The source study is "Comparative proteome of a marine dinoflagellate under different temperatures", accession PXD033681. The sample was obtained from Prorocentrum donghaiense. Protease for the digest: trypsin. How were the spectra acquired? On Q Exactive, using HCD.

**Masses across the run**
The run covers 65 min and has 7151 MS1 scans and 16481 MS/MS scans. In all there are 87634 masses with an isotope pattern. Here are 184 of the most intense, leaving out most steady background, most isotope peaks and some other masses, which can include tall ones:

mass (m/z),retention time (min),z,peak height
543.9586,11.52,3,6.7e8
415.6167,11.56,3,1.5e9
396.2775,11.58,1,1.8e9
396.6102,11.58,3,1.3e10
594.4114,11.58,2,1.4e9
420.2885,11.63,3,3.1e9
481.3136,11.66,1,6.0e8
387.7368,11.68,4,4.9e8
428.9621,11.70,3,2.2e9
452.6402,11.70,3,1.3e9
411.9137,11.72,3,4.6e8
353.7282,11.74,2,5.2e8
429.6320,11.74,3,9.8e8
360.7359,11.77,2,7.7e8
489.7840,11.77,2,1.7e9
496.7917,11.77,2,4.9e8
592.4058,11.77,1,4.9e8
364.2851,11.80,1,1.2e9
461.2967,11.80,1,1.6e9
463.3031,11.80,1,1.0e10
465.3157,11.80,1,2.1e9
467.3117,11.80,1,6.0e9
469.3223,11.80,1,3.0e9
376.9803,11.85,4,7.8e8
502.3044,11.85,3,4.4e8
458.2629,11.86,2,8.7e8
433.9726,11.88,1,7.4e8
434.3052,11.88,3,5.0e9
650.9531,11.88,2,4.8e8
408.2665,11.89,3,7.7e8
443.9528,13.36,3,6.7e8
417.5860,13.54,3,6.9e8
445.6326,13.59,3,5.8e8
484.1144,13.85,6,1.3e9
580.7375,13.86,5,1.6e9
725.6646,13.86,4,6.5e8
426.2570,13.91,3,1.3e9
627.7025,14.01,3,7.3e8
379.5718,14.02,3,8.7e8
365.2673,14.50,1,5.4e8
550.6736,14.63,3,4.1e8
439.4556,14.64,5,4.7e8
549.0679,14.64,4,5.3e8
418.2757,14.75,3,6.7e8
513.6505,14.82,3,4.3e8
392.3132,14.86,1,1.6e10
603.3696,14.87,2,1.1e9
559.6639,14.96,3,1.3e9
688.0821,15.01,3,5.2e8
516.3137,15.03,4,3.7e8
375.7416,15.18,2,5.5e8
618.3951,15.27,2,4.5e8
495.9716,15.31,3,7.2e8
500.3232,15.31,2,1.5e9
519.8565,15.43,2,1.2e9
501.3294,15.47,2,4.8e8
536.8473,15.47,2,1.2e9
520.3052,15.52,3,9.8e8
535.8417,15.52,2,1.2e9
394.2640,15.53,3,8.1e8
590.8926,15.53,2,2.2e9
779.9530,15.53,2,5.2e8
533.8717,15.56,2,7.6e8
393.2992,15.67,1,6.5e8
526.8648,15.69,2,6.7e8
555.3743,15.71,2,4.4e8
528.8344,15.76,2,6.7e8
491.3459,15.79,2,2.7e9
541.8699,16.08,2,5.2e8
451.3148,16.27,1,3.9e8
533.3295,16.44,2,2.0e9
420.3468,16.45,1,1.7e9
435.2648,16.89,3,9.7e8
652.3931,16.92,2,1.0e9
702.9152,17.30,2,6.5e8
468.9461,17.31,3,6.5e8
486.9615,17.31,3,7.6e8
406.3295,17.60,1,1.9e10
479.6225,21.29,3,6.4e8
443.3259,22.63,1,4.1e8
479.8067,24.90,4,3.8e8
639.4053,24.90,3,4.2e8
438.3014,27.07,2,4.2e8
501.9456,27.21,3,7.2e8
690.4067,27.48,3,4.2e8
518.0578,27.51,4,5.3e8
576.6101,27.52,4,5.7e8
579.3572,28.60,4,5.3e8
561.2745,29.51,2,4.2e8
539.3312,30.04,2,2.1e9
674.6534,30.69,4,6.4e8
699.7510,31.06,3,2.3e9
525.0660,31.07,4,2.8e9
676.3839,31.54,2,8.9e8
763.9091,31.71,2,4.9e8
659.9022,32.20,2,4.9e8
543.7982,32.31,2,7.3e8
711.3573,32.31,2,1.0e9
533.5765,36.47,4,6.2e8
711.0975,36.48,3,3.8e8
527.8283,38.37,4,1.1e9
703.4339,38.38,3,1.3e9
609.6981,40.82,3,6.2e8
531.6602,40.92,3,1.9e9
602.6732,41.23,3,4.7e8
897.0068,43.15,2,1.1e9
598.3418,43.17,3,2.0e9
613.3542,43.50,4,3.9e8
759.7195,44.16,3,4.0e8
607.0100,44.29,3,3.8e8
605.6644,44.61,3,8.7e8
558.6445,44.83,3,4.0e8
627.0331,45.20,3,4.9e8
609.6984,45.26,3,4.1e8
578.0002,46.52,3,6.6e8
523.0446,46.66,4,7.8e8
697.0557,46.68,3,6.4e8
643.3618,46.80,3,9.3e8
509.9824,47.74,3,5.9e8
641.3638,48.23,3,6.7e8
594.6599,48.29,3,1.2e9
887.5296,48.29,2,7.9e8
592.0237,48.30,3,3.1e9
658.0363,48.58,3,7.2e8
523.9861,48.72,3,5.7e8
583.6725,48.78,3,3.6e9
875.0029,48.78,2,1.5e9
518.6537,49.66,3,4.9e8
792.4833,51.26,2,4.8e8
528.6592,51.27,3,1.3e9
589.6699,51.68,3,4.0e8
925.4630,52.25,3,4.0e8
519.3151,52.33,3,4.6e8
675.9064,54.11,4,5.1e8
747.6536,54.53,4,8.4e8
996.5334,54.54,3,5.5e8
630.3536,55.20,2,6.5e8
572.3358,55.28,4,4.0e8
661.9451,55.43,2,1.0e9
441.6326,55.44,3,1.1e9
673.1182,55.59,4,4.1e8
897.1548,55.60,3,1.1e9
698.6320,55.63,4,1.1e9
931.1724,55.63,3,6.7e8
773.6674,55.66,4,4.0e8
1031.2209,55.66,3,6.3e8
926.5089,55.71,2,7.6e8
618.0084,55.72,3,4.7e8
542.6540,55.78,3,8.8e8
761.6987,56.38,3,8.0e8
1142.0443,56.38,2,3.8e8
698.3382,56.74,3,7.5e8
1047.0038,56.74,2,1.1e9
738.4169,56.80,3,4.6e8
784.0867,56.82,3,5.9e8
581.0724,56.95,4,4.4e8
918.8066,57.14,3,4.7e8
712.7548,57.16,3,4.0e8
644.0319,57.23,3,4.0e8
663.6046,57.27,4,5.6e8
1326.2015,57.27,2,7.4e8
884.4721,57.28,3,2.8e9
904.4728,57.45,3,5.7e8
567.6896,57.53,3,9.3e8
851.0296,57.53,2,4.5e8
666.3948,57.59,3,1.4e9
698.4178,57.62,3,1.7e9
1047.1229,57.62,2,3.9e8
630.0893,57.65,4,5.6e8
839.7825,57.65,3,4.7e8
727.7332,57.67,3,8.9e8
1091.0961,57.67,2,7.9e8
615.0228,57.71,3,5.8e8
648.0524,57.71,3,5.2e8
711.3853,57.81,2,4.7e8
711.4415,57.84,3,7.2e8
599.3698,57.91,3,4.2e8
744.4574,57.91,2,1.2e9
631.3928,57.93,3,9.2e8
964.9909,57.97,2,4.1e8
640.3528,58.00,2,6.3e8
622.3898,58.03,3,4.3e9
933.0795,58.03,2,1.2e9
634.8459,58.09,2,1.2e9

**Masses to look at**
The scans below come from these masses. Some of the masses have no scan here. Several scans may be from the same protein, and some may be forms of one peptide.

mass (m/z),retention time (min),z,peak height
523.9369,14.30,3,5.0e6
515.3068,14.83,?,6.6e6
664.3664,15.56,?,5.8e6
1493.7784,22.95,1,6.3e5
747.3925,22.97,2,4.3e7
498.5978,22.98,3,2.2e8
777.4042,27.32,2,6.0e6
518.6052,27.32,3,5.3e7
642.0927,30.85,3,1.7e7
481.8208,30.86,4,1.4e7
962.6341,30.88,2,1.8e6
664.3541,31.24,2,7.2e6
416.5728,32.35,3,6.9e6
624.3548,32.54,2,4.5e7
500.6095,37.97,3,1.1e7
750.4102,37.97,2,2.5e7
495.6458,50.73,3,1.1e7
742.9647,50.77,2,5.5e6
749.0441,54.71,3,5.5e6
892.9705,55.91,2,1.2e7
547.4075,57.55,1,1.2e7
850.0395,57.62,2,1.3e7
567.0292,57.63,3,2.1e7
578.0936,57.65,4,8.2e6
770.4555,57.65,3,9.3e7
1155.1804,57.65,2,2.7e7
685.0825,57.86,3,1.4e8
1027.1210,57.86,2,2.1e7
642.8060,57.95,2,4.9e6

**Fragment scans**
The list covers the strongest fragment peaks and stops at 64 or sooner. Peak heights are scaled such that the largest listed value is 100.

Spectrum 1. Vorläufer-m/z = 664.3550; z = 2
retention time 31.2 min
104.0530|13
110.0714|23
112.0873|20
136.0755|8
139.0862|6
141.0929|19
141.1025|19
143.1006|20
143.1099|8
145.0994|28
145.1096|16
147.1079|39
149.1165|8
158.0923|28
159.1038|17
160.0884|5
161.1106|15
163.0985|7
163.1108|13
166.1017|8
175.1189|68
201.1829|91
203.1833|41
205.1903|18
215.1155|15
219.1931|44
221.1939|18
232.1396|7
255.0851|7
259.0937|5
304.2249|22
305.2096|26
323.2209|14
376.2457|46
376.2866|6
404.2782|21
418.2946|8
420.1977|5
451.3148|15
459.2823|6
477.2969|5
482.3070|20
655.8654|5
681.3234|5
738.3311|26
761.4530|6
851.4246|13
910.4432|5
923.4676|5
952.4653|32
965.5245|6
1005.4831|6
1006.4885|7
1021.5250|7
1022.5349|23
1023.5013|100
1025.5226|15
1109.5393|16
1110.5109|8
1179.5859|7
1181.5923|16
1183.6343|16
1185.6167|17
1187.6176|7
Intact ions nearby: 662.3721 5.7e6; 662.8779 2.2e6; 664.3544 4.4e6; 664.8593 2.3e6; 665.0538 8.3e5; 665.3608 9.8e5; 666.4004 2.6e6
Match: [iTRAQ8plex]-ATLGNFGMGR
Match probability: 99%
Other candidates: none
Source protein: ABC transporter domain-containing protein (PCOR1329_LOCUS79153, A0ABN9XRH1, Prorocentrum cordatum)
Identified fragments:
- 104.0530: imm(M)
- 112.0873: imm(R-NH3)
- 158.0923: y1-NH3+
- 175.1189: y1+
- 215.1155: y2-NH3+
- 232.1396: y2+
- 305.2096: intact tag
- 376.2457: b1+
- 420.1977: y4+
- 459.2823: b2-H2O+
- 477.2969: b2+
- 681.3234: y6+
- 738.3311: y7+
- 761.4530: b5+
- 851.4246: y8+
- 952.4653: y9+
- 965.5245: b7+

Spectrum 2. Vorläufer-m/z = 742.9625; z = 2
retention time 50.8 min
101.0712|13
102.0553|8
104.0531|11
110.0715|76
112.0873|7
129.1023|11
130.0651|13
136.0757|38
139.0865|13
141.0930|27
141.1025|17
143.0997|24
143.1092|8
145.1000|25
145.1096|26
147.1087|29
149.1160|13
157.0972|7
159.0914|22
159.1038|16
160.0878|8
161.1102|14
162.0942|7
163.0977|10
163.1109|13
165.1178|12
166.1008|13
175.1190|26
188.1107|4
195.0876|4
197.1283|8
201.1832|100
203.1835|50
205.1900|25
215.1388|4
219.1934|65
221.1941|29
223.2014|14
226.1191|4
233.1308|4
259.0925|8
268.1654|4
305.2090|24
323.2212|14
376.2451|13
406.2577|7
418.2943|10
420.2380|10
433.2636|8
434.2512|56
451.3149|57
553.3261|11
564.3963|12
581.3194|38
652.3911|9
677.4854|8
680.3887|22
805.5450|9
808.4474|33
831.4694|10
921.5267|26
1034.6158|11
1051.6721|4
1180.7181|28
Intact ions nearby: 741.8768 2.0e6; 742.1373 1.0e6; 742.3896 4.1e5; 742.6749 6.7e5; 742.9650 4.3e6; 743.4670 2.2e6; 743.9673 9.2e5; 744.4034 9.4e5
Match: [iTRAQ8plex]-EFVQLLK[iTRAQ8plex]
Match probability: 90%
Other candidates: none
Source protein: Uncharacterized protein (PCOR1329_LOCUS54119, A0ABN9V5L0, Prorocentrum cordatum)
Identified fragments:
- 101.0712: imm(Q)
- 102.0553: imm(E)
- 305.2090: intact tag
- 406.2577: a1+
- 434.2512: b1+
- 451.3149: y1+
- 553.3261: a2+
- 564.3963: y2+
- 581.3194: b2+
- 652.3911: a3+
- 677.4854: y3+
- 680.3887: b3+
- 805.5450: y4+
- 808.4474: b4+
- 921.5267: b5+
- 1034.6158: b6+
- 1051.6721: y6+

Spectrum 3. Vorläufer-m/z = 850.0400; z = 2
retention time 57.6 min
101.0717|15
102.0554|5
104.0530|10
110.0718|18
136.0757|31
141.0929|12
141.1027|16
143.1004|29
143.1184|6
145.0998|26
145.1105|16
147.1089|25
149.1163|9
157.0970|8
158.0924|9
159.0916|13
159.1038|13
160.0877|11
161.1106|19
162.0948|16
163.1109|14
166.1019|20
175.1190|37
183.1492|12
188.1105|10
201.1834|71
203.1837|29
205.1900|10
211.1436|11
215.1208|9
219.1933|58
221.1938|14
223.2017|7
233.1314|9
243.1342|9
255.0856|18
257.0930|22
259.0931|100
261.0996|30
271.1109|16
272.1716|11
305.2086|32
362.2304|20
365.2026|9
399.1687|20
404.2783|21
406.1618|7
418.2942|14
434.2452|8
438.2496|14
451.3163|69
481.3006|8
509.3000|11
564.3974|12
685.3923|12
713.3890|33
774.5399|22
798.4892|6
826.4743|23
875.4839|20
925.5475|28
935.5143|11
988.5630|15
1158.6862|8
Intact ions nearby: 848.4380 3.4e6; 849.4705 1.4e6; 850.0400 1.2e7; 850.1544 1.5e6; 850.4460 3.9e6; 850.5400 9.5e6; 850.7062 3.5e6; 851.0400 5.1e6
Match: [iTRAQ8plex]-GFGFIVPLIK[iTRAQ8plex]
Match probability: 99%
Other candidates: none
Source protein: CSD domain-containing protein (PCOR1329_LOCUS70766, A0ABN9WUR9, Prorocentrum cordatum)
Identified fragments:
- 305.2086: intact tag
- 362.2304: b1+
- 451.3163: y1+
- 481.3006: a2+
- 509.3000: b2+
- 564.3974: y2+
- 685.3923: a4+
- 713.3890: b4+
- 774.5399: y4+
- 826.4743: b5+
- 925.5475: b6+

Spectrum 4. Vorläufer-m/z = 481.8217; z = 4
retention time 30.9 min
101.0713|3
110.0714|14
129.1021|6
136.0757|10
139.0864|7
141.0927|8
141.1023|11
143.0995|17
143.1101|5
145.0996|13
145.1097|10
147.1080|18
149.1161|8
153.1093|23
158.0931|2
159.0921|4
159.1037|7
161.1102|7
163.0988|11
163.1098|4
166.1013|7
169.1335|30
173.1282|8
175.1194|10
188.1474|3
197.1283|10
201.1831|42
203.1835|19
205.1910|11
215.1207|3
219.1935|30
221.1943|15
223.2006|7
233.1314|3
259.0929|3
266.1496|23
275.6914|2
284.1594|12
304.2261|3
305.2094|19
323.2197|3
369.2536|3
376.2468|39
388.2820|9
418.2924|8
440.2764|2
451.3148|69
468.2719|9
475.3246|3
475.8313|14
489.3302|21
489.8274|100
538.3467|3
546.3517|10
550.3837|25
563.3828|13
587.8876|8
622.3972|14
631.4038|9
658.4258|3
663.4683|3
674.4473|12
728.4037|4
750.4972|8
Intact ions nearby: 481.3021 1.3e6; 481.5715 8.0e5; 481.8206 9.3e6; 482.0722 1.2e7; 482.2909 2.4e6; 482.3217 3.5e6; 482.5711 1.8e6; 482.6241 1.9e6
Match: [iTRAQ8plex]-ALGK[iTRAQ8plex]PVSLVK[iTRAQ8plex]
Match probability: 99%
Other candidates: none
Source protein: Thioredoxin domain-containing protein (PCOR1329_LOCUS9132, A0ABN9Q5Y8, Prorocentrum cordatum)
Identified fragments:
- 266.1496: internal-PVS-H2O
- 275.6914: y2++
- 284.1594: internal-PVS
- 305.2094: intact tag
- 376.2468: b1+
- 451.3148: y1+
- 489.3302: b2+
- 489.8274: b4++
- 546.3517: b3+
- 550.3837: y2+
- 587.8876: b6++
- 622.3972: b7-H2O++
- 631.4038: b7++
- 663.4683: y3+
- 750.4972: y4+

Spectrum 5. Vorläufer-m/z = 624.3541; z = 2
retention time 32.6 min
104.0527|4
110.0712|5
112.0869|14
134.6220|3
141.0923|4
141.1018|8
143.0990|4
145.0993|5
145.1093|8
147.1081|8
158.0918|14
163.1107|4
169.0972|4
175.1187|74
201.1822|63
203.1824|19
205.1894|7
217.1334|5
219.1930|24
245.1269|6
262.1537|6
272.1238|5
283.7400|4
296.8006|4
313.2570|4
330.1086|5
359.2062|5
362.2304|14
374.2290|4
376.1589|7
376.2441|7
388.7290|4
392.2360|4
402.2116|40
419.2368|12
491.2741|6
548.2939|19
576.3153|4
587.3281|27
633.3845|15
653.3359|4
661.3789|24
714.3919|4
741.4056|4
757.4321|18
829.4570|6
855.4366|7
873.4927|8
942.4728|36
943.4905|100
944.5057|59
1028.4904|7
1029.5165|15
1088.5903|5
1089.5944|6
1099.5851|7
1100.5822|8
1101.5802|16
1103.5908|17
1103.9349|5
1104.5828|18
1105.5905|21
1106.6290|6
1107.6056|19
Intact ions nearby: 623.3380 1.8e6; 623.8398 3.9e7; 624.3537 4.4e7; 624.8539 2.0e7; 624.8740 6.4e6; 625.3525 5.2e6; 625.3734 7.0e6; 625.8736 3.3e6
Match: [iTRAQ8plex]-GEGLPAPFR
Match probability: 95%
Other candidates: none
Source protein: Clathrin heavy chain (PCOR1329_LOCUS22680, A0ABN9RQ16, Prorocentrum cordatum)
Identified fragments:
- 112.0869: imm(R-NH3)
- 158.0918: y1-NH3+
- 175.1187: y1+
- 362.2304: b1+
- 402.2116: y3-NH3+
- 419.2368: y3+
- 491.2741: b2+
- 548.2939: b3+
- 587.3281: y5+
- 633.3845: a4+
- 661.3789: b4+
- 757.4321: y7+
- 829.4570: b6+

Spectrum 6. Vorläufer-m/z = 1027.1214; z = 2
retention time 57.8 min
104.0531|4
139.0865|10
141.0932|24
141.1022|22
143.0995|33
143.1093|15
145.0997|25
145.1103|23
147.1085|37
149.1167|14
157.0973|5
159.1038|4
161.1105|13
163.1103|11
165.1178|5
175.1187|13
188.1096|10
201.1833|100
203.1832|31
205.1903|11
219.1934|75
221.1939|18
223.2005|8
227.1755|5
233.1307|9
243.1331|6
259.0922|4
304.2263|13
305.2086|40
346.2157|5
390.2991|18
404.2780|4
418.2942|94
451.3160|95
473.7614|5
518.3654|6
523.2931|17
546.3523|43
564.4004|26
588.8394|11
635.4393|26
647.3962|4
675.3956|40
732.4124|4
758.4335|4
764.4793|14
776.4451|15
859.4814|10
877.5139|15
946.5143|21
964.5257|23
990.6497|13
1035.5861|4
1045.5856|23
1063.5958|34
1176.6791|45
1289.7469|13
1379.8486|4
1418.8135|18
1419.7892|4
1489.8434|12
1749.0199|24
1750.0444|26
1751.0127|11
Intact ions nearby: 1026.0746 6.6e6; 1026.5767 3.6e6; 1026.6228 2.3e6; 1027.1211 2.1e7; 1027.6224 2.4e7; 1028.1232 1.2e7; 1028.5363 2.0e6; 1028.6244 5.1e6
Match: [iTRAQ8plex]-LQETTSVLLEALK[iTRAQ8plex]
Match probability: 99%
Other candidates: none
Source protein: Clathrin heavy chain (PCOR1329_LOCUS22680, A0ABN9RQ16, Prorocentrum cordatum)
Identified fragments:
- 227.1755: internal-LL
- 243.1331: internal-LE
- 390.2991: a1+
- 418.2942: b1+
- 451.3160: y1+
- 518.3654: a2+
- 546.3523: b2+
- 564.4004: y2+
- 635.4393: y3+
- 647.3962: a3+
- 675.3956: b3+
- 758.4335: b4-H2O+
- 764.4793: y4+
- 776.4451: b4+
- 859.4814: b5-H2O+
- 946.5143: b6-H2O+
- 964.5257: b6+
- 990.6497: y6+
- 1045.5856: b7-H2O+
- 1063.5958: b7+
- 1176.6791: b8+
- 1289.7469: b9+
- 1418.8135: b10+
- 1489.8434: b11+

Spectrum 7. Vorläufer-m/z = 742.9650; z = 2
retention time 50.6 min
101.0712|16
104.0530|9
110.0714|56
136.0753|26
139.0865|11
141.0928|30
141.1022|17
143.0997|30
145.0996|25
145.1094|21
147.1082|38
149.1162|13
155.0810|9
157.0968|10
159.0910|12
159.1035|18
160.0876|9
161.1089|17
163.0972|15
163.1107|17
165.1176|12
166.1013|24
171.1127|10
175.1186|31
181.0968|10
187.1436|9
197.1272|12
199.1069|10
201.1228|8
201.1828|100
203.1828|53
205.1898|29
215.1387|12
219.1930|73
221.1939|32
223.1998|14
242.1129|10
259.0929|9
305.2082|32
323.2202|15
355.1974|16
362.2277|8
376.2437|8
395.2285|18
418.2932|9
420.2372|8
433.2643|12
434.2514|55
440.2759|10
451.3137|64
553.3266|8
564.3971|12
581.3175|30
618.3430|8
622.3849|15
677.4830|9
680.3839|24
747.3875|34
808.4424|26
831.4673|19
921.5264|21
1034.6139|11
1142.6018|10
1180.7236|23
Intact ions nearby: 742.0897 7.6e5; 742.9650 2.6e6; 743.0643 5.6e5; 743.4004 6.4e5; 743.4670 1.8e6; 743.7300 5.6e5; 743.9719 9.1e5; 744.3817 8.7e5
The same precursor as scan 2 and at about the same time. Recurring here: scan 2's b2+, b3+, b4+, b5+, b6+, y1+, y2+ and y3+.
Match: [iTRAQ8plex]-EFVQLLK[iTRAQ8plex]
Match probability: 99%
Other candidates: none
Source protein: Uncharacterized protein (PCOR1329_LOCUS54119, A0ABN9V5L0, Prorocentrum cordatum)
Identified fragments:
- 101.0712: imm(Q)
- 305.2082: intact tag
- 434.2514: b1+
- 451.3137: y1+
- 553.3266: a2+
- 564.3971: y2+
- 581.3175: b2+
- 677.4830: y3+
- 680.3839: b3+
- 808.4424: b4+
- 921.5264: b5+
- 1034.6139: b6+

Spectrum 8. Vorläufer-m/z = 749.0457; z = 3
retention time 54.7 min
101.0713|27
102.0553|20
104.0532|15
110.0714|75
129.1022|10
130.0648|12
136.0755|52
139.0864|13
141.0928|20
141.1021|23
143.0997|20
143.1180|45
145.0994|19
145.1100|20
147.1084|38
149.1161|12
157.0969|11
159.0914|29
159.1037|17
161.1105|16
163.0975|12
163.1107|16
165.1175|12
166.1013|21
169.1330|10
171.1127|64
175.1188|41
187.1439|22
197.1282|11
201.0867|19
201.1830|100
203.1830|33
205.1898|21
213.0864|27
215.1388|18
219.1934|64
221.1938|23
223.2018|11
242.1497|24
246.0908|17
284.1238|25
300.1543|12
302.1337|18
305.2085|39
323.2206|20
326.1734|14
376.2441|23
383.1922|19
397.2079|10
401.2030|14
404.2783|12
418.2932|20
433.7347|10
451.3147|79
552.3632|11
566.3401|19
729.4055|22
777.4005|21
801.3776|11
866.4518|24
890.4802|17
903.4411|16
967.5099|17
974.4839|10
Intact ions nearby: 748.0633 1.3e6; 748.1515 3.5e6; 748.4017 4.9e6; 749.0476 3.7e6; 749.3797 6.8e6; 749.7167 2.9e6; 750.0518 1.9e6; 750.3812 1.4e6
Match: VAETILQMNMFTHYDK[iTRAQ8plex]
Match probability: 99%
Other candidates: none
Source protein: Clathrin heavy chain (PCOR1329_LOCUS22680, A0ABN9RQ16, Prorocentrum cordatum)
Identified fragments:
- 101.0713: imm(Q)
- 102.0553: imm(E)
- 104.0532: imm(M)
- 110.0714: imm(H)
- 136.0755: imm(Y)
- 143.1180: a2+
- 171.1127: b2+
- 284.1238: internal-AET-H2O
- 300.1543: b3+
- 302.1337: internal-AET
- 305.2085: intact tag
- 383.1922: b4-H2O+
- 401.2030: b4+
- 433.7347: y4++
- 451.3147: y1+
- 566.3401: y2+
- 729.4055: y3+
- 801.3776: y10-NH3++
- 866.4518: y4+
- 967.5099: y5+

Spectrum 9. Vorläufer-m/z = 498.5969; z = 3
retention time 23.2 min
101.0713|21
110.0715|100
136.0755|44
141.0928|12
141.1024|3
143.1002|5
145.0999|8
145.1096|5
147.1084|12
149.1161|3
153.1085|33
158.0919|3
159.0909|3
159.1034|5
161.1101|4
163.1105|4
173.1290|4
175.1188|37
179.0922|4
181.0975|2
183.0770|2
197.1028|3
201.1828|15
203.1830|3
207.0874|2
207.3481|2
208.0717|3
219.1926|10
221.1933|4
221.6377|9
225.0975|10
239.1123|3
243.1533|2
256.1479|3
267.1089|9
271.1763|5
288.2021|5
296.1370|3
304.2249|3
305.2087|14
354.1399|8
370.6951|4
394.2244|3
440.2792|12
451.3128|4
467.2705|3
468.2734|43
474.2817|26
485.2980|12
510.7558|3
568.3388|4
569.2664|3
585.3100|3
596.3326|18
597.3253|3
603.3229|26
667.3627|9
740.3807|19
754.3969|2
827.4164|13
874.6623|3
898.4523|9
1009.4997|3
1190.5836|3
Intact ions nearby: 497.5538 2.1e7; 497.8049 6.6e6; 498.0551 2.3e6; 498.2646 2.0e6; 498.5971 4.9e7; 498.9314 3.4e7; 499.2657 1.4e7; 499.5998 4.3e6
Match: [iTRAQ8plex]-YQASHEWLR
Match probability: 99%
Other candidates: none
Source protein: Lipoyl-binding domain-containing protein (PCOR1329_LOCUS10835, A0ABN9QDN6, Prorocentrum cordatum)
Identified fragments:
- 101.0713: imm(Q)
- 110.0715: imm(H)
- 136.0755: imm(Y)
- 158.0919: y1-NH3+
- 159.0909: imm(W)
- 175.1188: y1+
- 197.1028: internal-SH-CO
- 207.0874: internal-SH-H2O
- 225.0975: internal-SH
- 239.1123: internal-HE-CO
- 267.1089: internal-HE
- 271.1763: y2-NH3+
- 288.2021: y2+
- 296.1370: internal-ASH
- 354.1399: internal-SHE
- 370.6951: y5++
- 440.2792: a1+
- 468.2734: b1+
- 474.2817: y3+
- 510.7558: b6++
- 568.3388: a2+
- 585.3100: y4-H2O+
- 596.3326: b2+
- 603.3229: y4+
- 667.3627: b3+
- 740.3807: y5+
- 754.3969: b4+
- 827.4164: y6+
- 898.4523: y7+

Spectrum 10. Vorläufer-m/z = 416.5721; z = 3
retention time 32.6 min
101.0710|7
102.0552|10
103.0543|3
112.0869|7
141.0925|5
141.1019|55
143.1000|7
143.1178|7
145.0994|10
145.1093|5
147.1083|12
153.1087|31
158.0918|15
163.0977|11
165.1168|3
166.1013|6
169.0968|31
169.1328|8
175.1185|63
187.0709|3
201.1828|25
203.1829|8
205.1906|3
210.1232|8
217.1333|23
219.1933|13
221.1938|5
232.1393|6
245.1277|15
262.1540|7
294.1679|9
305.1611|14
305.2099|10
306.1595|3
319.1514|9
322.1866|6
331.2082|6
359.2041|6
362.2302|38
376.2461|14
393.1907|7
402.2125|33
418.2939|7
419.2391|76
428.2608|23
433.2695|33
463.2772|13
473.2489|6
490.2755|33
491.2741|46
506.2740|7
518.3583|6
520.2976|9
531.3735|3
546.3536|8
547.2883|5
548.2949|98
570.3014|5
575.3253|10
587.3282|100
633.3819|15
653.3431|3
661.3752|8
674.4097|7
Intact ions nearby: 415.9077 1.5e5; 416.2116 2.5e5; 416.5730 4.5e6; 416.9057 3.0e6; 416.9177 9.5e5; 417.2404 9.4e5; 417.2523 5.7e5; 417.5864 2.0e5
The same neutral mass as scan 5, at another charge and at about the same time. Shared peaks include scan 5's b1+, b2+, b3+, b4+, y1+, y3+ and y5+.
Match: [iTRAQ8plex]-GEGLPAPFR
Match probability: 99%
Other candidates: none
Source protein: Clathrin heavy chain (PCOR1329_LOCUS22680, A0ABN9RQ16, Prorocentrum cordatum)
Identified fragments:
- 102.0552: imm(E)
- 112.0869: imm(R-NH3)
- 141.1019: internal-PA-CO
- 158.0918: y1-NH3+
- 169.0968: internal-PA
- 175.1185: y1+
- 187.0709: internal-EG
- 210.1232: y3++
- 217.1333: internal-PF-CO
- 245.1277: internal-PF
- 294.1679: y5++
- 305.1611: y2-NH3+
- 305.2099: intact tag
- 322.1866: y2+
- 362.2302: b1+
- 402.2125: y3-NH3+
- 419.2391: y3+
- 463.2772: a2+
- 473.2489: y4-NH3+
- 490.2755: y4+
- 491.2741: b2+
- 520.2976: a3+
- 548.2949: b3+
- 570.3014: y5-NH3+
- 587.3282: y5+
- 633.3819: a4+
- 661.3752: b4+

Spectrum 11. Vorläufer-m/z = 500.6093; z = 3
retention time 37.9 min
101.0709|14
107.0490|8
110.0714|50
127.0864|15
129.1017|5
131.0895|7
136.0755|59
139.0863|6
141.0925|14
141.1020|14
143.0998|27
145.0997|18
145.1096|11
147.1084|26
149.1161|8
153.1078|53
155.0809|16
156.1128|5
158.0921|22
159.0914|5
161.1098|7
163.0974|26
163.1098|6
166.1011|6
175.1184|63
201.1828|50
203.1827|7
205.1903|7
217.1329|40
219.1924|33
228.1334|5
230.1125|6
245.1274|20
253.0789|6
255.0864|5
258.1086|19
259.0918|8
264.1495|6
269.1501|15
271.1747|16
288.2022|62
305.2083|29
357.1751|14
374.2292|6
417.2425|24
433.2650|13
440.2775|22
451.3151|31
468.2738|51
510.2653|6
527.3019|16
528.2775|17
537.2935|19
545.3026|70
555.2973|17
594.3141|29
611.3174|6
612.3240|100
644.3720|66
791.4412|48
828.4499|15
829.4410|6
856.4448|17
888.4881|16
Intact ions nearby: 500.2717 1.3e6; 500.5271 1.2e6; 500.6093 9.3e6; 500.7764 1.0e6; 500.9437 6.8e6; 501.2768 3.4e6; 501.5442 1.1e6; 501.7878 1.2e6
Match: [iTRAQ8plex]-YSGPFVQEIR
Match probability: 99%
Other candidates: none
Source protein: GED domain-containing protein (PCOR1329_LOCUS62958, A0ABN9W4I1, Prorocentrum cordatum)
Identified fragments:
- 101.0709: imm(Q)
- 127.0864: internal-GP-CO
- 136.0755: imm(Y)
- 155.0809: internal-GP
- 158.0921: y1-NH3+
- 175.1184: y1+
- 217.1329: internal-PF-CO
- 228.1334: internal-VQ
- 230.1125: internal-QE-CO
- 245.1274: internal-PF
- 258.1086: internal-QE
- 264.1495: y4-H2O++
- 271.1747: y2-NH3+
- 288.2022: y2+
- 357.1751: internal-VQE
- 417.2425: y3+
- 440.2775: a1+
- 468.2738: b1+
- 528.2775: y4-NH3+
- 537.2935: b2-H2O+
- 545.3026: y4+
- 555.2973: b2+
- 594.3141: b3-H2O+
- 612.3240: b3+
- 644.3720: y5+
- 791.4412: y6+
- 828.4499: a5+
- 856.4448: b5+
- 888.4881: y7+

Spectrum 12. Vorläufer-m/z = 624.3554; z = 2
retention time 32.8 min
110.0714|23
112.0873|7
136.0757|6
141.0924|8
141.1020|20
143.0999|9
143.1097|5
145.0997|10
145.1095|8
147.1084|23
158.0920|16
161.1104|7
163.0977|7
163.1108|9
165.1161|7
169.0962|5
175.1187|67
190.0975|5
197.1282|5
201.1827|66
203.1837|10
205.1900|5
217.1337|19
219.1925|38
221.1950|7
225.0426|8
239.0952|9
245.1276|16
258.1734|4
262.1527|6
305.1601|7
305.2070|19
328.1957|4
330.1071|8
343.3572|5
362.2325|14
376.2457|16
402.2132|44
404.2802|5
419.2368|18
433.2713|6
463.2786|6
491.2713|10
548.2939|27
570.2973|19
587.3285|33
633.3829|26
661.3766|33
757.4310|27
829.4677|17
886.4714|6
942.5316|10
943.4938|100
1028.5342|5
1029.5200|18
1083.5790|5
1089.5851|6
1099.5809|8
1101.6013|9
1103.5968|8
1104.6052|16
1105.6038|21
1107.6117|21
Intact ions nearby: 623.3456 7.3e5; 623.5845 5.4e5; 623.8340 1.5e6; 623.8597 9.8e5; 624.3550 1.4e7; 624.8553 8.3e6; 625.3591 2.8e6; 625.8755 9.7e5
Same neutral mass as scan 10, in a different charge state and at about the same time. The peaks in common include scan 10's b1+, b2+, b3+, b4+, y1+, y3+ and y5+.
Match: [iTRAQ8plex]-GEGLPAPFR
Match probability: 98%
Other candidates: none
Source protein: Clathrin heavy chain (PCOR1329_LOCUS22680, A0ABN9RQ16, Prorocentrum cordatum)
Identified fragments:
- 112.0873: imm(R-NH3)
- 158.0920: y1-NH3+
- 175.1187: y1+
- 305.1601: y2-NH3+
- 362.2325: b1+
- 402.2132: y3-NH3+
- 419.2368: y3+
- 463.2786: a2+
- 491.2713: b2+
- 548.2939: b3+
- 570.2973: y5-NH3+
- 587.3285: y5+
- 633.3829: a4+
- 661.3766: b4+
- 757.4310: y7+
- 829.4677: b6+
- 886.4714: y8+

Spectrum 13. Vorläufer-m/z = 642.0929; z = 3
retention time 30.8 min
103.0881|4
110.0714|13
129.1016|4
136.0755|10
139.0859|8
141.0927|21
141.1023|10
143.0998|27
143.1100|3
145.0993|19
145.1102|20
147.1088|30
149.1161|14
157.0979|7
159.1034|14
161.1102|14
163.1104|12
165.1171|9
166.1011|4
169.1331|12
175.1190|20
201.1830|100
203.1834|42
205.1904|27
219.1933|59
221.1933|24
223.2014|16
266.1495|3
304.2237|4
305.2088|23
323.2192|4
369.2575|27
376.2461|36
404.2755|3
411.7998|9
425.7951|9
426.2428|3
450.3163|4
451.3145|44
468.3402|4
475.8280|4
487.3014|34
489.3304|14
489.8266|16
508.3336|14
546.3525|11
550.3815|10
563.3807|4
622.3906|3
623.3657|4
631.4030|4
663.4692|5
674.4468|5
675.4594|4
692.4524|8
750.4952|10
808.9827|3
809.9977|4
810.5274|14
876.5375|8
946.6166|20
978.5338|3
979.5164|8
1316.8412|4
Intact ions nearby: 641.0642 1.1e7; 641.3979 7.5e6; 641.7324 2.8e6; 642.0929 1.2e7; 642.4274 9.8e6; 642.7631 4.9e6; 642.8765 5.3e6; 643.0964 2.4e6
The same neutral mass as scan 4, at another charge and at about the same time. Shared peaks include that scan's b2+, b3+, b4++, b7++, y1+, y2+, y3+ and y4+.
Match: [iTRAQ8plex]-ALGK[iTRAQ8plex]PVSLVK[iTRAQ8plex]
Match probability: 99%
Other candidates: none
Source protein: Thioredoxin domain-containing protein (PCOR1329_LOCUS9132, A0ABN9Q5Y8, Prorocentrum cordatum)
Identified fragments:
- 305.2088: intact tag
- 376.2461: b1+
- 451.3145: y1+
- 489.3304: b2+
- 489.8266: b4++
- 546.3525: b3+
- 550.3815: y2+
- 631.4030: b7++
- 663.4692: y3+
- 750.4952: y4+
- 946.6166: y6+

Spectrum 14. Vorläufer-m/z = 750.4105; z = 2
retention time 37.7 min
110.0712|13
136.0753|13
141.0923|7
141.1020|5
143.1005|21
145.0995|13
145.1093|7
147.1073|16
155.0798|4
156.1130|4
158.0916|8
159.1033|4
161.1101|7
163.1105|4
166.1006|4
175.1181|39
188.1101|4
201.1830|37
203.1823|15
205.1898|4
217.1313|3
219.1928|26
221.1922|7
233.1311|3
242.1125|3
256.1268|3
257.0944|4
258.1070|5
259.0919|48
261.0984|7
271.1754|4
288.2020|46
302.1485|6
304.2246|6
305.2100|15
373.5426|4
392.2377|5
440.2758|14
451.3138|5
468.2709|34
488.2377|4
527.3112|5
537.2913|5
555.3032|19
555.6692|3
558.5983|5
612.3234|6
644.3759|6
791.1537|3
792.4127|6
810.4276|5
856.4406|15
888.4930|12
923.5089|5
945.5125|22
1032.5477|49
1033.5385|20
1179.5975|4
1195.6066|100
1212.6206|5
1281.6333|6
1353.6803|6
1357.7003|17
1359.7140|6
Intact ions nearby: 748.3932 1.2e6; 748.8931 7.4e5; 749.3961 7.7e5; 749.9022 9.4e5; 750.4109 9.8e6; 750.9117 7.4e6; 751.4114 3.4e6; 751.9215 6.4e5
Same neutral mass as scan 11, in a different charge state and at about the same time. Recurring here: scan 11's b1+, b2+, b3+, b5+, y1+, y2+, y5+ and y7+.
Match: [iTRAQ8plex]-YSGPFVQEIR
Match probability: 98%
Other candidates: none
Source protein: GED domain-containing protein (PCOR1329_LOCUS62958, A0ABN9W4I1, Prorocentrum cordatum)
Identified fragments:
- 136.0753: imm(Y)
- 155.0798: internal-GP
- 158.0916: y1-NH3+
- 175.1181: y1+
- 242.1125: internal-SGP
- 258.1070: internal-QE
- 271.1754: y2-NH3+
- 288.2020: y2+
- 302.1485: internal-GPF
- 305.2100: intact tag
- 440.2758: a1+
- 468.2709: b1+
- 527.3112: a2+
- 537.2913: b2-H2O+
- 555.3032: b2+
- 612.3234: b3+
- 644.3759: y5+
- 856.4406: b5+
- 888.4930: y7+
- 945.5125: y8+
- 1032.5477: y9+
- 1195.6066: b8-NH3+
- 1212.6206: b8+

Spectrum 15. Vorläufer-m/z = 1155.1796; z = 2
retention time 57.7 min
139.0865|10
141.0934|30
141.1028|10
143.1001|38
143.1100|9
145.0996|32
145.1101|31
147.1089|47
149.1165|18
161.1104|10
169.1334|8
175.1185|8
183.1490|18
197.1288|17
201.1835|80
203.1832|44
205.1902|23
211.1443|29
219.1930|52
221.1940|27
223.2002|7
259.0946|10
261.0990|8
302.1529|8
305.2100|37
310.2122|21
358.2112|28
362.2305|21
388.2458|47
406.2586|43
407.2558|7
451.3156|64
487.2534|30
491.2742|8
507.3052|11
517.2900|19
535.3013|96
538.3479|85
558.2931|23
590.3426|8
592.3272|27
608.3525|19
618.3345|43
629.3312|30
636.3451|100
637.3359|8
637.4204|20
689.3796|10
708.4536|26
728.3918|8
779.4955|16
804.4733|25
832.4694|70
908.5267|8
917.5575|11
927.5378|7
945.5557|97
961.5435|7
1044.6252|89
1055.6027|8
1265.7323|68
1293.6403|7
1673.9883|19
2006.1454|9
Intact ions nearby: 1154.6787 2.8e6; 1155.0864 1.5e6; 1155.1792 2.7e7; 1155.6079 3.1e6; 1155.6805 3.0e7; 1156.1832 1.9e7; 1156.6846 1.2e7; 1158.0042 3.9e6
Match: [iTRAQ8plex]-TETPVLVPLFEAAVSK[iTRAQ8plex]
Match probability: 99%
Other candidates: none
Source protein: Beta-adaptin appendage C-terminal subdomain domain-containing protein (PCOR1329_LOCUS38808, A0ABN9TG42, Prorocentrum cordatum)
Identified fragments:
- 169.1334: internal-PV-CO
- 183.1490: internal-PL-CO
- 197.1288: internal-PV
- 211.1443: internal-PL
- 305.2100: intact tag
- 310.2122: internal-PVL
- 358.2112: internal-PLF
- 406.2586: b1+
- 451.3156: y1+
- 487.2534: internal-PLFE
- 507.3052: a2+
- 517.2900: b2-H2O+
- 535.3013: b2+
- 538.3479: y2+
- 558.2931: internal-PLFEA
- 608.3525: a3+
- 618.3345: b3-H2O+
- 629.3312: internal-PLFEAA
- 636.3451: b3+
- 637.4204: y3+
- 708.4536: y4+
- 779.4955: y5+
- 804.4733: a5+
- 832.4694: b5+
- 908.5267: y6+
- 917.5575: a6+
- 927.5378: b6-H2O+
- 945.5557: b6+
- 1044.6252: b7+
- 1055.6027: y7+
- 1265.7323: y9+
- 1673.9883: y13+

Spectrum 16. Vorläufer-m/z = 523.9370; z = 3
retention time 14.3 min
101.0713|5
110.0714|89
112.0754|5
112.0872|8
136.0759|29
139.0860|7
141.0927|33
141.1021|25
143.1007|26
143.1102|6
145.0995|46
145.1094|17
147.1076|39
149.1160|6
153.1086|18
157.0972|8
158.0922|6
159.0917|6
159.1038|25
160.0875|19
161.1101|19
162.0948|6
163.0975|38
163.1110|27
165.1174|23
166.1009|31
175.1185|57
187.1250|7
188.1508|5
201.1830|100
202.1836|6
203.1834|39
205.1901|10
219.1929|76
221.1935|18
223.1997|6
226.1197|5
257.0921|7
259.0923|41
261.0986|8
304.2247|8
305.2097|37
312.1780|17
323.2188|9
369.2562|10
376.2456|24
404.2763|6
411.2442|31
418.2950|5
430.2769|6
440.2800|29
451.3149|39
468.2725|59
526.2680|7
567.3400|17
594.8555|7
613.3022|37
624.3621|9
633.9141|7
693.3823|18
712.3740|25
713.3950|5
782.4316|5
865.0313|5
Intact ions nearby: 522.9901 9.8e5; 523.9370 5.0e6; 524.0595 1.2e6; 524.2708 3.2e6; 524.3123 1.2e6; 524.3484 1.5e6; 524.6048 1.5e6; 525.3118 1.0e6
Match: [iTRAQ8plex]-YVGSM[Oxidation]VSDVHR
Match probability: 99%
Other candidates: none
Source protein: fructose-bisphosphatase (PCOR1329_LOCUS27528, A0ABN9S9S0, Prorocentrum cordatum)
Identified fragments:
- 110.0714: imm(H)
- 112.0872: imm(R-NH3)
- 136.0759: imm(Y)
- 158.0922: y1-NH3+
- 175.1185: y1+
- 305.2097: intact tag
- 312.1780: y2+
- 411.2442: y3+
- 440.2800: a1+
- 468.2725: b1+
- 526.2680: y4+
- 567.3400: b2+
- 613.3022: y5+
- 624.3621: b3+
- 693.3823: b4-H2O+
- 712.3740: y6+

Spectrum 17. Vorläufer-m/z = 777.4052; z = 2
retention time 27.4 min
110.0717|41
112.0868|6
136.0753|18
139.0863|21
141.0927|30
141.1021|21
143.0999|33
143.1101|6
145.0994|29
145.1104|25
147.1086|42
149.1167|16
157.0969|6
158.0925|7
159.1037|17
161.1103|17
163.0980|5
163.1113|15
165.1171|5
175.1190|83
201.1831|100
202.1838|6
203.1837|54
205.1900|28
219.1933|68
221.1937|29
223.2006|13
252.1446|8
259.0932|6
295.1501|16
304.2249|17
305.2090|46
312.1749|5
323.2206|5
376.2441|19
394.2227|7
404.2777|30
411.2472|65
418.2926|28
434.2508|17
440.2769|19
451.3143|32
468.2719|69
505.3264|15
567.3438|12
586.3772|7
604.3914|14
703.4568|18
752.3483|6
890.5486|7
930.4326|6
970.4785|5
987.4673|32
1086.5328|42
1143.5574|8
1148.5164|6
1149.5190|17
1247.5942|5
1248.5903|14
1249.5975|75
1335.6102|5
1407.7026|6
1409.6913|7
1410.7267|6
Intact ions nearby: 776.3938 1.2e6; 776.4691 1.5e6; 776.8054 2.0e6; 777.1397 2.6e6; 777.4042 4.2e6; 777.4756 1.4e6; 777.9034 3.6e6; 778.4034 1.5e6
Compared with scan 16, this peptide measures about 15.99 Da lighter. The peaks in common include scan 16's b1+, b2+, y1+, y2+ and y3+.
Match: [iTRAQ8plex]-YVGSMVSDVHR
Match probability: 99%
Other candidates: none
Source protein: fructose-bisphosphatase (PCOR1329_LOCUS27528, A0ABN9S9S0, Prorocentrum cordatum)
Identified fragments:
- 110.0717: imm(H)
- 112.0868: imm(R-NH3)
- 136.0753: imm(Y)
- 158.0925: y1-NH3+
- 175.1190: y1+
- 295.1501: y2-NH3+
- 305.2090: intact tag
- 312.1749: y2+
- 394.2227: y3-NH3+
- 411.2472: y3+
- 440.2769: a1+
- 468.2719: b1+
- 567.3438: b2+
- 930.4326: y8+
- 987.4673: y9+
- 1086.5328: y10+
- 1143.5574: b8+

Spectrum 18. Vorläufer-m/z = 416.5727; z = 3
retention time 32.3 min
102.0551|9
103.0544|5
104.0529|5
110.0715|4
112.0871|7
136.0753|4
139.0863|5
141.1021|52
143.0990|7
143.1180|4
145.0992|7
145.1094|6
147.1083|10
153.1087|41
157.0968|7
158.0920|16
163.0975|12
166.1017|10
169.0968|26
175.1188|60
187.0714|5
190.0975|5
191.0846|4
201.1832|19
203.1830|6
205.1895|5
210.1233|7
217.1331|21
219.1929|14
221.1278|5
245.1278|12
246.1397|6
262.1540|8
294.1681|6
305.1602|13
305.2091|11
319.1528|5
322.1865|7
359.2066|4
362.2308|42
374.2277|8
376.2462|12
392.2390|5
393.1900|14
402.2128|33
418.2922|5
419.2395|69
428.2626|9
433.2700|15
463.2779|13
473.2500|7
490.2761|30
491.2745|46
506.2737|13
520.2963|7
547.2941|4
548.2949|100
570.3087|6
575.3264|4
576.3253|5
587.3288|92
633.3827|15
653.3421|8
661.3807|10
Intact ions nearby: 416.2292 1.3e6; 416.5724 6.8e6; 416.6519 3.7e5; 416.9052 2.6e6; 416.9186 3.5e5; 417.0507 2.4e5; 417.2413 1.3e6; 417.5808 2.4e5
Same neutral mass as scan 12, in a different charge state and at about the same time. Recurring here: scan 12's b1+, b2+, b3+, b4+, y1+, y3+ and y5+.
Match: [iTRAQ8plex]-GEGLPAPFR
Match probability: 99%
Other candidates: none
Source protein: Clathrin heavy chain (PCOR1329_LOCUS22680, A0ABN9RQ16, Prorocentrum cordatum)
Identified fragments:
- 102.0551: imm(E)
- 112.0871: imm(R-NH3)
- 141.1021: internal-PA-CO
- 158.0920: y1-NH3+
- 169.0968: internal-PA
- 175.1188: y1+
- 187.0714: internal-EG
- 210.1233: y3++
- 217.1331: internal-PF-CO
- 245.1278: internal-PF
- 294.1681: y5++
- 305.1602: y2-NH3+
- 305.2091: intact tag
- 322.1865: y2+
- 362.2308: b1+
- 402.2128: y3-NH3+
- 419.2395: y3+
- 463.2779: a2+
- 473.2500: y4-NH3+
- 490.2761: y4+
- 491.2745: b2+
- 548.2949: b3+
- 587.3288: y5+
- 633.3827: a4+
- 661.3807: b4+

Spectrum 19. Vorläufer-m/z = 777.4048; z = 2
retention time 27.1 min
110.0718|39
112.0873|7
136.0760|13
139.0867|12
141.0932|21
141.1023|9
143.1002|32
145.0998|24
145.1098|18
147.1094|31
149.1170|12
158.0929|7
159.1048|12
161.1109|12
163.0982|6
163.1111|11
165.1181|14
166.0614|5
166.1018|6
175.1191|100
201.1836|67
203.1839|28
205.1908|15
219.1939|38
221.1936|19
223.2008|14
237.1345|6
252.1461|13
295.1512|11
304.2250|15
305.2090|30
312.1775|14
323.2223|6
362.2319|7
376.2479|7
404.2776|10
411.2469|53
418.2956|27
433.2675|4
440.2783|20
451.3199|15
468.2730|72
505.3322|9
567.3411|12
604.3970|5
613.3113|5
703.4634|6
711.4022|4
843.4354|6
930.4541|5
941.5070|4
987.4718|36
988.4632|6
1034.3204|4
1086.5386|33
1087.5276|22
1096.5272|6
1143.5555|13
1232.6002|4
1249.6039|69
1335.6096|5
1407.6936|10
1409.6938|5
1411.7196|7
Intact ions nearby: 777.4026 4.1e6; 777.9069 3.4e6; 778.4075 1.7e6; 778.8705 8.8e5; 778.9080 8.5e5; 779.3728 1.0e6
The same precursor as scan 17 and at about the same time. Recurring here: scan 17's b2+, b8+, y1+, y2+, y3+, y8+, y9+ and y10+.
Match: [iTRAQ8plex]-YVGSMVSDVHR
Match probability: 99%
Other candidates: none
Source protein: fructose-bisphosphatase (PCOR1329_LOCUS27528, A0ABN9S9S0, Prorocentrum cordatum)
Identified fragments:
- 110.0718: imm(H)
- 112.0873: imm(R-NH3)
- 136.0760: imm(Y)
- 158.0929: y1-NH3+
- 175.1191: y1+
- 295.1512: y2-NH3+
- 312.1775: y2+
- 411.2469: y3+
- 440.2783: a1+
- 468.2730: b1+
- 567.3411: b2+
- 613.3113: y5+
- 711.4022: b4+
- 930.4541: y8+
- 941.5070: b6+
- 987.4718: y9+
- 1086.5386: y10+
- 1143.5555: b8+

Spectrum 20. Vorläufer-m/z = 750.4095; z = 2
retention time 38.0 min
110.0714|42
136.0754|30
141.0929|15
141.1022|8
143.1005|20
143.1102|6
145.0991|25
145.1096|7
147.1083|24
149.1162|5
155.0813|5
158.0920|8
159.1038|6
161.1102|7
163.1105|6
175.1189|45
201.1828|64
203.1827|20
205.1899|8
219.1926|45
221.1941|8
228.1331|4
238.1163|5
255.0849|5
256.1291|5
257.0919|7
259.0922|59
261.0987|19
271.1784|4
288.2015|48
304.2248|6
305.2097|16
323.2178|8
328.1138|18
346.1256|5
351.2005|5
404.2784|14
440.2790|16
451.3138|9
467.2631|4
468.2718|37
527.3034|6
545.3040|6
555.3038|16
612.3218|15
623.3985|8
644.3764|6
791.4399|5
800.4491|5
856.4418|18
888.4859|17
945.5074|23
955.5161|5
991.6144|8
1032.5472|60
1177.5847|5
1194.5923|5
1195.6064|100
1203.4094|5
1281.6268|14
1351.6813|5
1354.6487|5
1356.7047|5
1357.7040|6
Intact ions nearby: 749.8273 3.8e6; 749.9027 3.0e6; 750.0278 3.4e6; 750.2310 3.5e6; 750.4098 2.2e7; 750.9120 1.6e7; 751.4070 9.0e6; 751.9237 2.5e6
Same neutral mass as scan 11, in a different charge state and at about the same time. Recurring here: that scan's b3+, b5+, y1+, y2+, y4+, y5+, y6+ and y7+.
Match: [iTRAQ8plex]-YSGPFVQEIR
Match probability: 99%
Other candidates: none
Source protein: GED domain-containing protein (PCOR1329_LOCUS62958, A0ABN9W4I1, Prorocentrum cordatum)
Identified fragments:
- 136.0754: imm(Y)
- 155.0813: internal-GP
- 158.0920: y1-NH3+
- 175.1189: y1+
- 228.1331: internal-VQ
- 271.1784: y2-NH3+
- 288.2015: y2+
- 305.2097: intact tag
- 440.2790: a1+
- 468.2718: b1+
- 527.3034: a2+
- 545.3040: y4+
- 555.3038: b2+
- 612.3218: b3+
- 644.3764: y5+
- 791.4399: y6+
- 856.4418: b5+
- 888.4859: y7+
- 945.5074: y8+
- 955.5161: b6+
- 1032.5472: y9+
- 1194.5923: b8-H2O+
- 1195.6064: b8-NH3+

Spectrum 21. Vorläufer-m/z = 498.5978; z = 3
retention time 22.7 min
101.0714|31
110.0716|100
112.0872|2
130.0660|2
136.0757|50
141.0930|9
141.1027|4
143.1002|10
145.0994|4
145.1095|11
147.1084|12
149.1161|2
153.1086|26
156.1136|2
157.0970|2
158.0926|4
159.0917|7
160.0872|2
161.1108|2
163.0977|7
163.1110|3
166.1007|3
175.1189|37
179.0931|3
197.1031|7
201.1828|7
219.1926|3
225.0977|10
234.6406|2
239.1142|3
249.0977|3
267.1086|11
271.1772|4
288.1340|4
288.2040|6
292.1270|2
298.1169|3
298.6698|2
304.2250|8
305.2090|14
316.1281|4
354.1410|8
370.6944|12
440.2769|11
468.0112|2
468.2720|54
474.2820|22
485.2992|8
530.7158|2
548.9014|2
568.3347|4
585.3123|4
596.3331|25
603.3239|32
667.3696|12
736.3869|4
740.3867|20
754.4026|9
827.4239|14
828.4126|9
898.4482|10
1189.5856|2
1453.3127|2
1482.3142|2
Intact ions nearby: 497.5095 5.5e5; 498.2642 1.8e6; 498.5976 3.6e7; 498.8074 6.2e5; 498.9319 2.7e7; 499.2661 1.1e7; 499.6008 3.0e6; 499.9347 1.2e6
The same precursor as scan 9. Shared peaks include scan 9's b4+, y1+, y2+, y3+, y4+, y5+, y5++ and y7+.
Match: [iTRAQ8plex]-YQASHEWLR
Match probability: 99%
Other candidates: none
Source protein: Lipoyl-binding domain-containing protein (PCOR1329_LOCUS10835, A0ABN9QDN6, Prorocentrum cordatum)
Identified fragments:
- 101.0714: imm(Q)
- 110.0716: imm(H)
- 112.0872: imm(R-NH3)
- 136.0757: imm(Y)
- 158.0926: y1-NH3+
- 159.0917: imm(W)
- 175.1189: y1+
- 197.1031: internal-SH-CO
- 225.0977: internal-SH
- 239.1142: internal-HE-CO
- 249.0977: internal-HE-H2O
- 267.1086: internal-HE
- 271.1772: y2-NH3+
- 288.1340: internal-EW-CO
- 288.2040: y2+
- 298.1169: internal-EW-H2O
- 316.1281: internal-EW
- 354.1410: internal-SHE
- 370.6944: y5++
- 440.2769: a1+
- 468.2720: b1+
- 474.2820: y3+
- 568.3347: a2+
- 585.3123: y4-H2O+
- 596.3331: b2+
- 603.3239: y4+
- 667.3696: b3+
- 736.3869: b4-H2O+
- 740.3867: y5+
- 754.4026: b4+
- 898.4482: y7+

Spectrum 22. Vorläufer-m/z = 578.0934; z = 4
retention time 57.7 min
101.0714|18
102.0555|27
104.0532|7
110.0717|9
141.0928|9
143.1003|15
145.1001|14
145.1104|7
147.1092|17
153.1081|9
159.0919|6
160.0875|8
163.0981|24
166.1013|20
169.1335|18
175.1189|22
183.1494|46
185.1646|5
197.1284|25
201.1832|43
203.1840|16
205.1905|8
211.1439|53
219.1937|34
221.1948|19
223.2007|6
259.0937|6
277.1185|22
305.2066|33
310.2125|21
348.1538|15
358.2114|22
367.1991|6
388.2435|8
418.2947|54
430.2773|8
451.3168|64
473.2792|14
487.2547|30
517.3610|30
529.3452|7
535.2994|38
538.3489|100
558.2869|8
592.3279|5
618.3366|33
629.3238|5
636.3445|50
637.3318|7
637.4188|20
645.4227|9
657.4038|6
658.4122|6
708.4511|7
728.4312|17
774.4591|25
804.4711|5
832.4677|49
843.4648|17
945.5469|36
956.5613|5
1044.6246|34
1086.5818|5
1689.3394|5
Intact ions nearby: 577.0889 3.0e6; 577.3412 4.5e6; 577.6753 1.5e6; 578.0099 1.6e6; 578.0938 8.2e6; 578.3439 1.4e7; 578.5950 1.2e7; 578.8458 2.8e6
Same neutral mass as scan 15, at another charge and at about the same time. The peaks in common include scan 15's b3+, b5+, b6+, b7+, y1+, y2+, y3+ and y4+.
Match: [iTRAQ8plex]-TETPVLVPLFEAAVSK[iTRAQ8plex]
Match probability: 99%
Other candidates: none
Source protein: Beta-adaptin appendage C-terminal subdomain domain-containing protein (PCOR1329_LOCUS38808, A0ABN9TG42, Prorocentrum cordatum)
Identified fragments:
- 102.0555: imm(E)
- 310.2125: internal-PVL
- 348.1538: internal-FEA
- 358.2114: internal-PLF
- 451.3168: y1+
- 487.2547: internal-PLFE
- 535.2994: b2+
- 538.3489: y2+
- 558.2869: internal-PLFEA
- 618.3366: b3-H2O+
- 629.3238: internal-PLFEAA
- 636.3445: b3+
- 637.4188: y3+
- 708.4511: y4+
- 804.4711: a5+
- 832.4677: b5+
- 945.5469: b6+
- 1044.6246: b7+

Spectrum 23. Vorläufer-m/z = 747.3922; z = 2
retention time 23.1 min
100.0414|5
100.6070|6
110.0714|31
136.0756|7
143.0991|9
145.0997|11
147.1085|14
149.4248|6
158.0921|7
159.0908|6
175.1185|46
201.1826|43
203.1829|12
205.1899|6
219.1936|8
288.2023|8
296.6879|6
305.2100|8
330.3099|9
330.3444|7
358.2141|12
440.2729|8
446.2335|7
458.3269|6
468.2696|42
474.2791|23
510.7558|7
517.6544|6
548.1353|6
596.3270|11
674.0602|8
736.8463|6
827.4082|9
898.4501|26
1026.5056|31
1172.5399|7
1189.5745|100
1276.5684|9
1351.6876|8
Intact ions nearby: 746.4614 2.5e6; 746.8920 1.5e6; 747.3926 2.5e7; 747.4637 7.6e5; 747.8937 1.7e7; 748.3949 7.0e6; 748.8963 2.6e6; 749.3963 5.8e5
The same neutral mass as scan 9, at another charge and at about the same time. The peaks in common include that scan's b1+, b2+, b6++, y1+, y2+, y3+, y6+ and y7+.
Match: [iTRAQ8plex]-YQASHEWLR
Match probability: 99%
Other candidates: none
Source protein: Lipoyl-binding domain-containing protein (PCOR1329_LOCUS10835, A0ABN9QDN6, Prorocentrum cordatum)
Identified fragments:
- 110.0714: imm(H)
- 136.0756: imm(Y)
- 158.0921: y1-NH3+
- 159.0908: imm(W)
- 175.1185: y1+
- 288.2023: y2+
- 305.2100: intact tag
- 440.2729: a1+
- 446.2335: b5++
- 468.2696: b1+
- 474.2791: y3+
- 510.7558: b6++
- 596.3270: b2+
- 827.4082: y6+
- 898.4501: y7+
- 1026.5056: y8+

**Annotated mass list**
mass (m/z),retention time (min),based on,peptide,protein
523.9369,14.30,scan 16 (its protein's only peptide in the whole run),[iTRAQ8plex]-YVGSM[Oxidation]VSDVHR,fructose-bisphosphatase (A0ABN9S9S0) (rests on one peptide)
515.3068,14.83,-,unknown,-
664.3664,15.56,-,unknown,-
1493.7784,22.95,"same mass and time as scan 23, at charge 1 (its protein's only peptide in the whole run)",[iTRAQ8plex]-YQASHEWLR,Lipoyl-binding domain-containing protein (A0ABN9QDN6) (rests on one peptide)
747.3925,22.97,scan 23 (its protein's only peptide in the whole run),[iTRAQ8plex]-YQASHEWLR,Lipoyl-binding domain-containing protein (A0ABN9QDN6) (rests on one peptide)
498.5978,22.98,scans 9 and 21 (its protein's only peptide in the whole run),[iTRAQ8plex]-YQASHEWLR,Lipoyl-binding domain-containing protein (A0ABN9QDN6) (rests on one peptide)
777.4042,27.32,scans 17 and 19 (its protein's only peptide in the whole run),[iTRAQ8plex]-YVGSMVSDVHR,fructose-bisphosphatase (A0ABN9S9S0) (rests on one peptide)
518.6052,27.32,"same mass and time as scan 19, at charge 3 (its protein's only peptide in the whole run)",[iTRAQ8plex]-YVGSMVSDVHR,fructose-bisphosphatase (A0ABN9S9S0) (rests on one peptide)
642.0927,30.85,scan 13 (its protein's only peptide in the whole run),[iTRAQ8plex]-ALGK[iTRAQ8plex]PVSLVK[iTRAQ8plex],Thioredoxin domain-containing protein (A0ABN9Q5Y8) (rests on one peptide)
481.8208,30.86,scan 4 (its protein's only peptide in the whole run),[iTRAQ8plex]-ALGK[iTRAQ8plex]PVSLVK[iTRAQ8plex],Thioredoxin domain-containing protein (A0ABN9Q5Y8) (rests on one peptide)
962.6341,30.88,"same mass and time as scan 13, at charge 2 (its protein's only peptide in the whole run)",[iTRAQ8plex]-ALGK[iTRAQ8plex]PVSLVK[iTRAQ8plex],Thioredoxin domain-containing protein (A0ABN9Q5Y8) (rests on one peptide)
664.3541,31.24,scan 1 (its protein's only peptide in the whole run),[iTRAQ8plex]-ATLGNFGMGR,ABC transporter domain-containing protein (A0ABN9XRH1) (rests on one peptide)
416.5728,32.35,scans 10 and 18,[iTRAQ8plex]-GEGLPAPFR,Clathrin heavy chain (A0ABN9RQ16)
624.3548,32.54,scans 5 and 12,[iTRAQ8plex]-GEGLPAPFR,Clathrin heavy chain (A0ABN9RQ16)
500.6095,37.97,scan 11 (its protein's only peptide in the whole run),[iTRAQ8plex]-YSGPFVQEIR,GED domain-containing protein (A0ABN9W4I1) (rests on one peptide)
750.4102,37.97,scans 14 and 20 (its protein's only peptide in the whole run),[iTRAQ8plex]-YSGPFVQEIR,GED domain-containing protein (A0ABN9W4I1) (rests on one peptide)
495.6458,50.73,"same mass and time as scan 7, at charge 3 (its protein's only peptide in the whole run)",[iTRAQ8plex]-EFVQLLK[iTRAQ8plex],Uncharacterized protein (A0ABN9V5L0) (rests on one peptide)
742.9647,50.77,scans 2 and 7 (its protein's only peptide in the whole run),[iTRAQ8plex]-EFVQLLK[iTRAQ8plex],Uncharacterized protein (A0ABN9V5L0) (rests on one peptide)
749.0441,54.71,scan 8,VAETILQMNMFTHYDK[iTRAQ8plex],Clathrin heavy chain (A0ABN9RQ16)
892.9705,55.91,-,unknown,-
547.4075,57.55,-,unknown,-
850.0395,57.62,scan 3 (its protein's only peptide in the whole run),[iTRAQ8plex]-GFGFIVPLIK[iTRAQ8plex],CSD domain-containing protein (A0ABN9WUR9) (rests on one peptide)
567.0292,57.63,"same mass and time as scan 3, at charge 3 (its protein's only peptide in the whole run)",[iTRAQ8plex]-GFGFIVPLIK[iTRAQ8plex],CSD domain-containing protein (A0ABN9WUR9) (rests on one peptide)
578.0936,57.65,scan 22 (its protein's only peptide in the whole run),[iTRAQ8plex]-TETPVLVPLFEAAVSK[iTRAQ8plex],Beta-adaptin appendage C-terminal subdomain domain-containing protein (A0ABN9TG42) (rests on one peptide)
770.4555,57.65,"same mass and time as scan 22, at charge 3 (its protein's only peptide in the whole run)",[iTRAQ8plex]-TETPVLVPLFEAAVSK[iTRAQ8plex],Beta-adaptin appendage C-terminal subdomain domain-containing protein (A0ABN9TG42) (rests on one peptide)
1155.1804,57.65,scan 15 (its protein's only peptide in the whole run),[iTRAQ8plex]-TETPVLVPLFEAAVSK[iTRAQ8plex],Beta-adaptin appendage C-terminal subdomain domain-containing protein (A0ABN9TG42) (rests on one peptide)
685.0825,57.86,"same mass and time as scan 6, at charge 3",[iTRAQ8plex]-LQETTSVLLEALK[iTRAQ8plex],Clathrin heavy chain (A0ABN9RQ16)
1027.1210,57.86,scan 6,[iTRAQ8plex]-LQETTSVLLEALK[iTRAQ8plex],Clathrin heavy chain (A0ABN9RQ16)
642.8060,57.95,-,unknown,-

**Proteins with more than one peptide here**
- Scans 5, 6, 8, 10, 12 and 18: 3 peptides of Clathrin heavy chain (PCOR1329_LOCUS22680, A0ABN9RQ16, Prorocentrum cordatum). These scans cover residues 251-259, 578-590 and 614-629 of its 985 residues.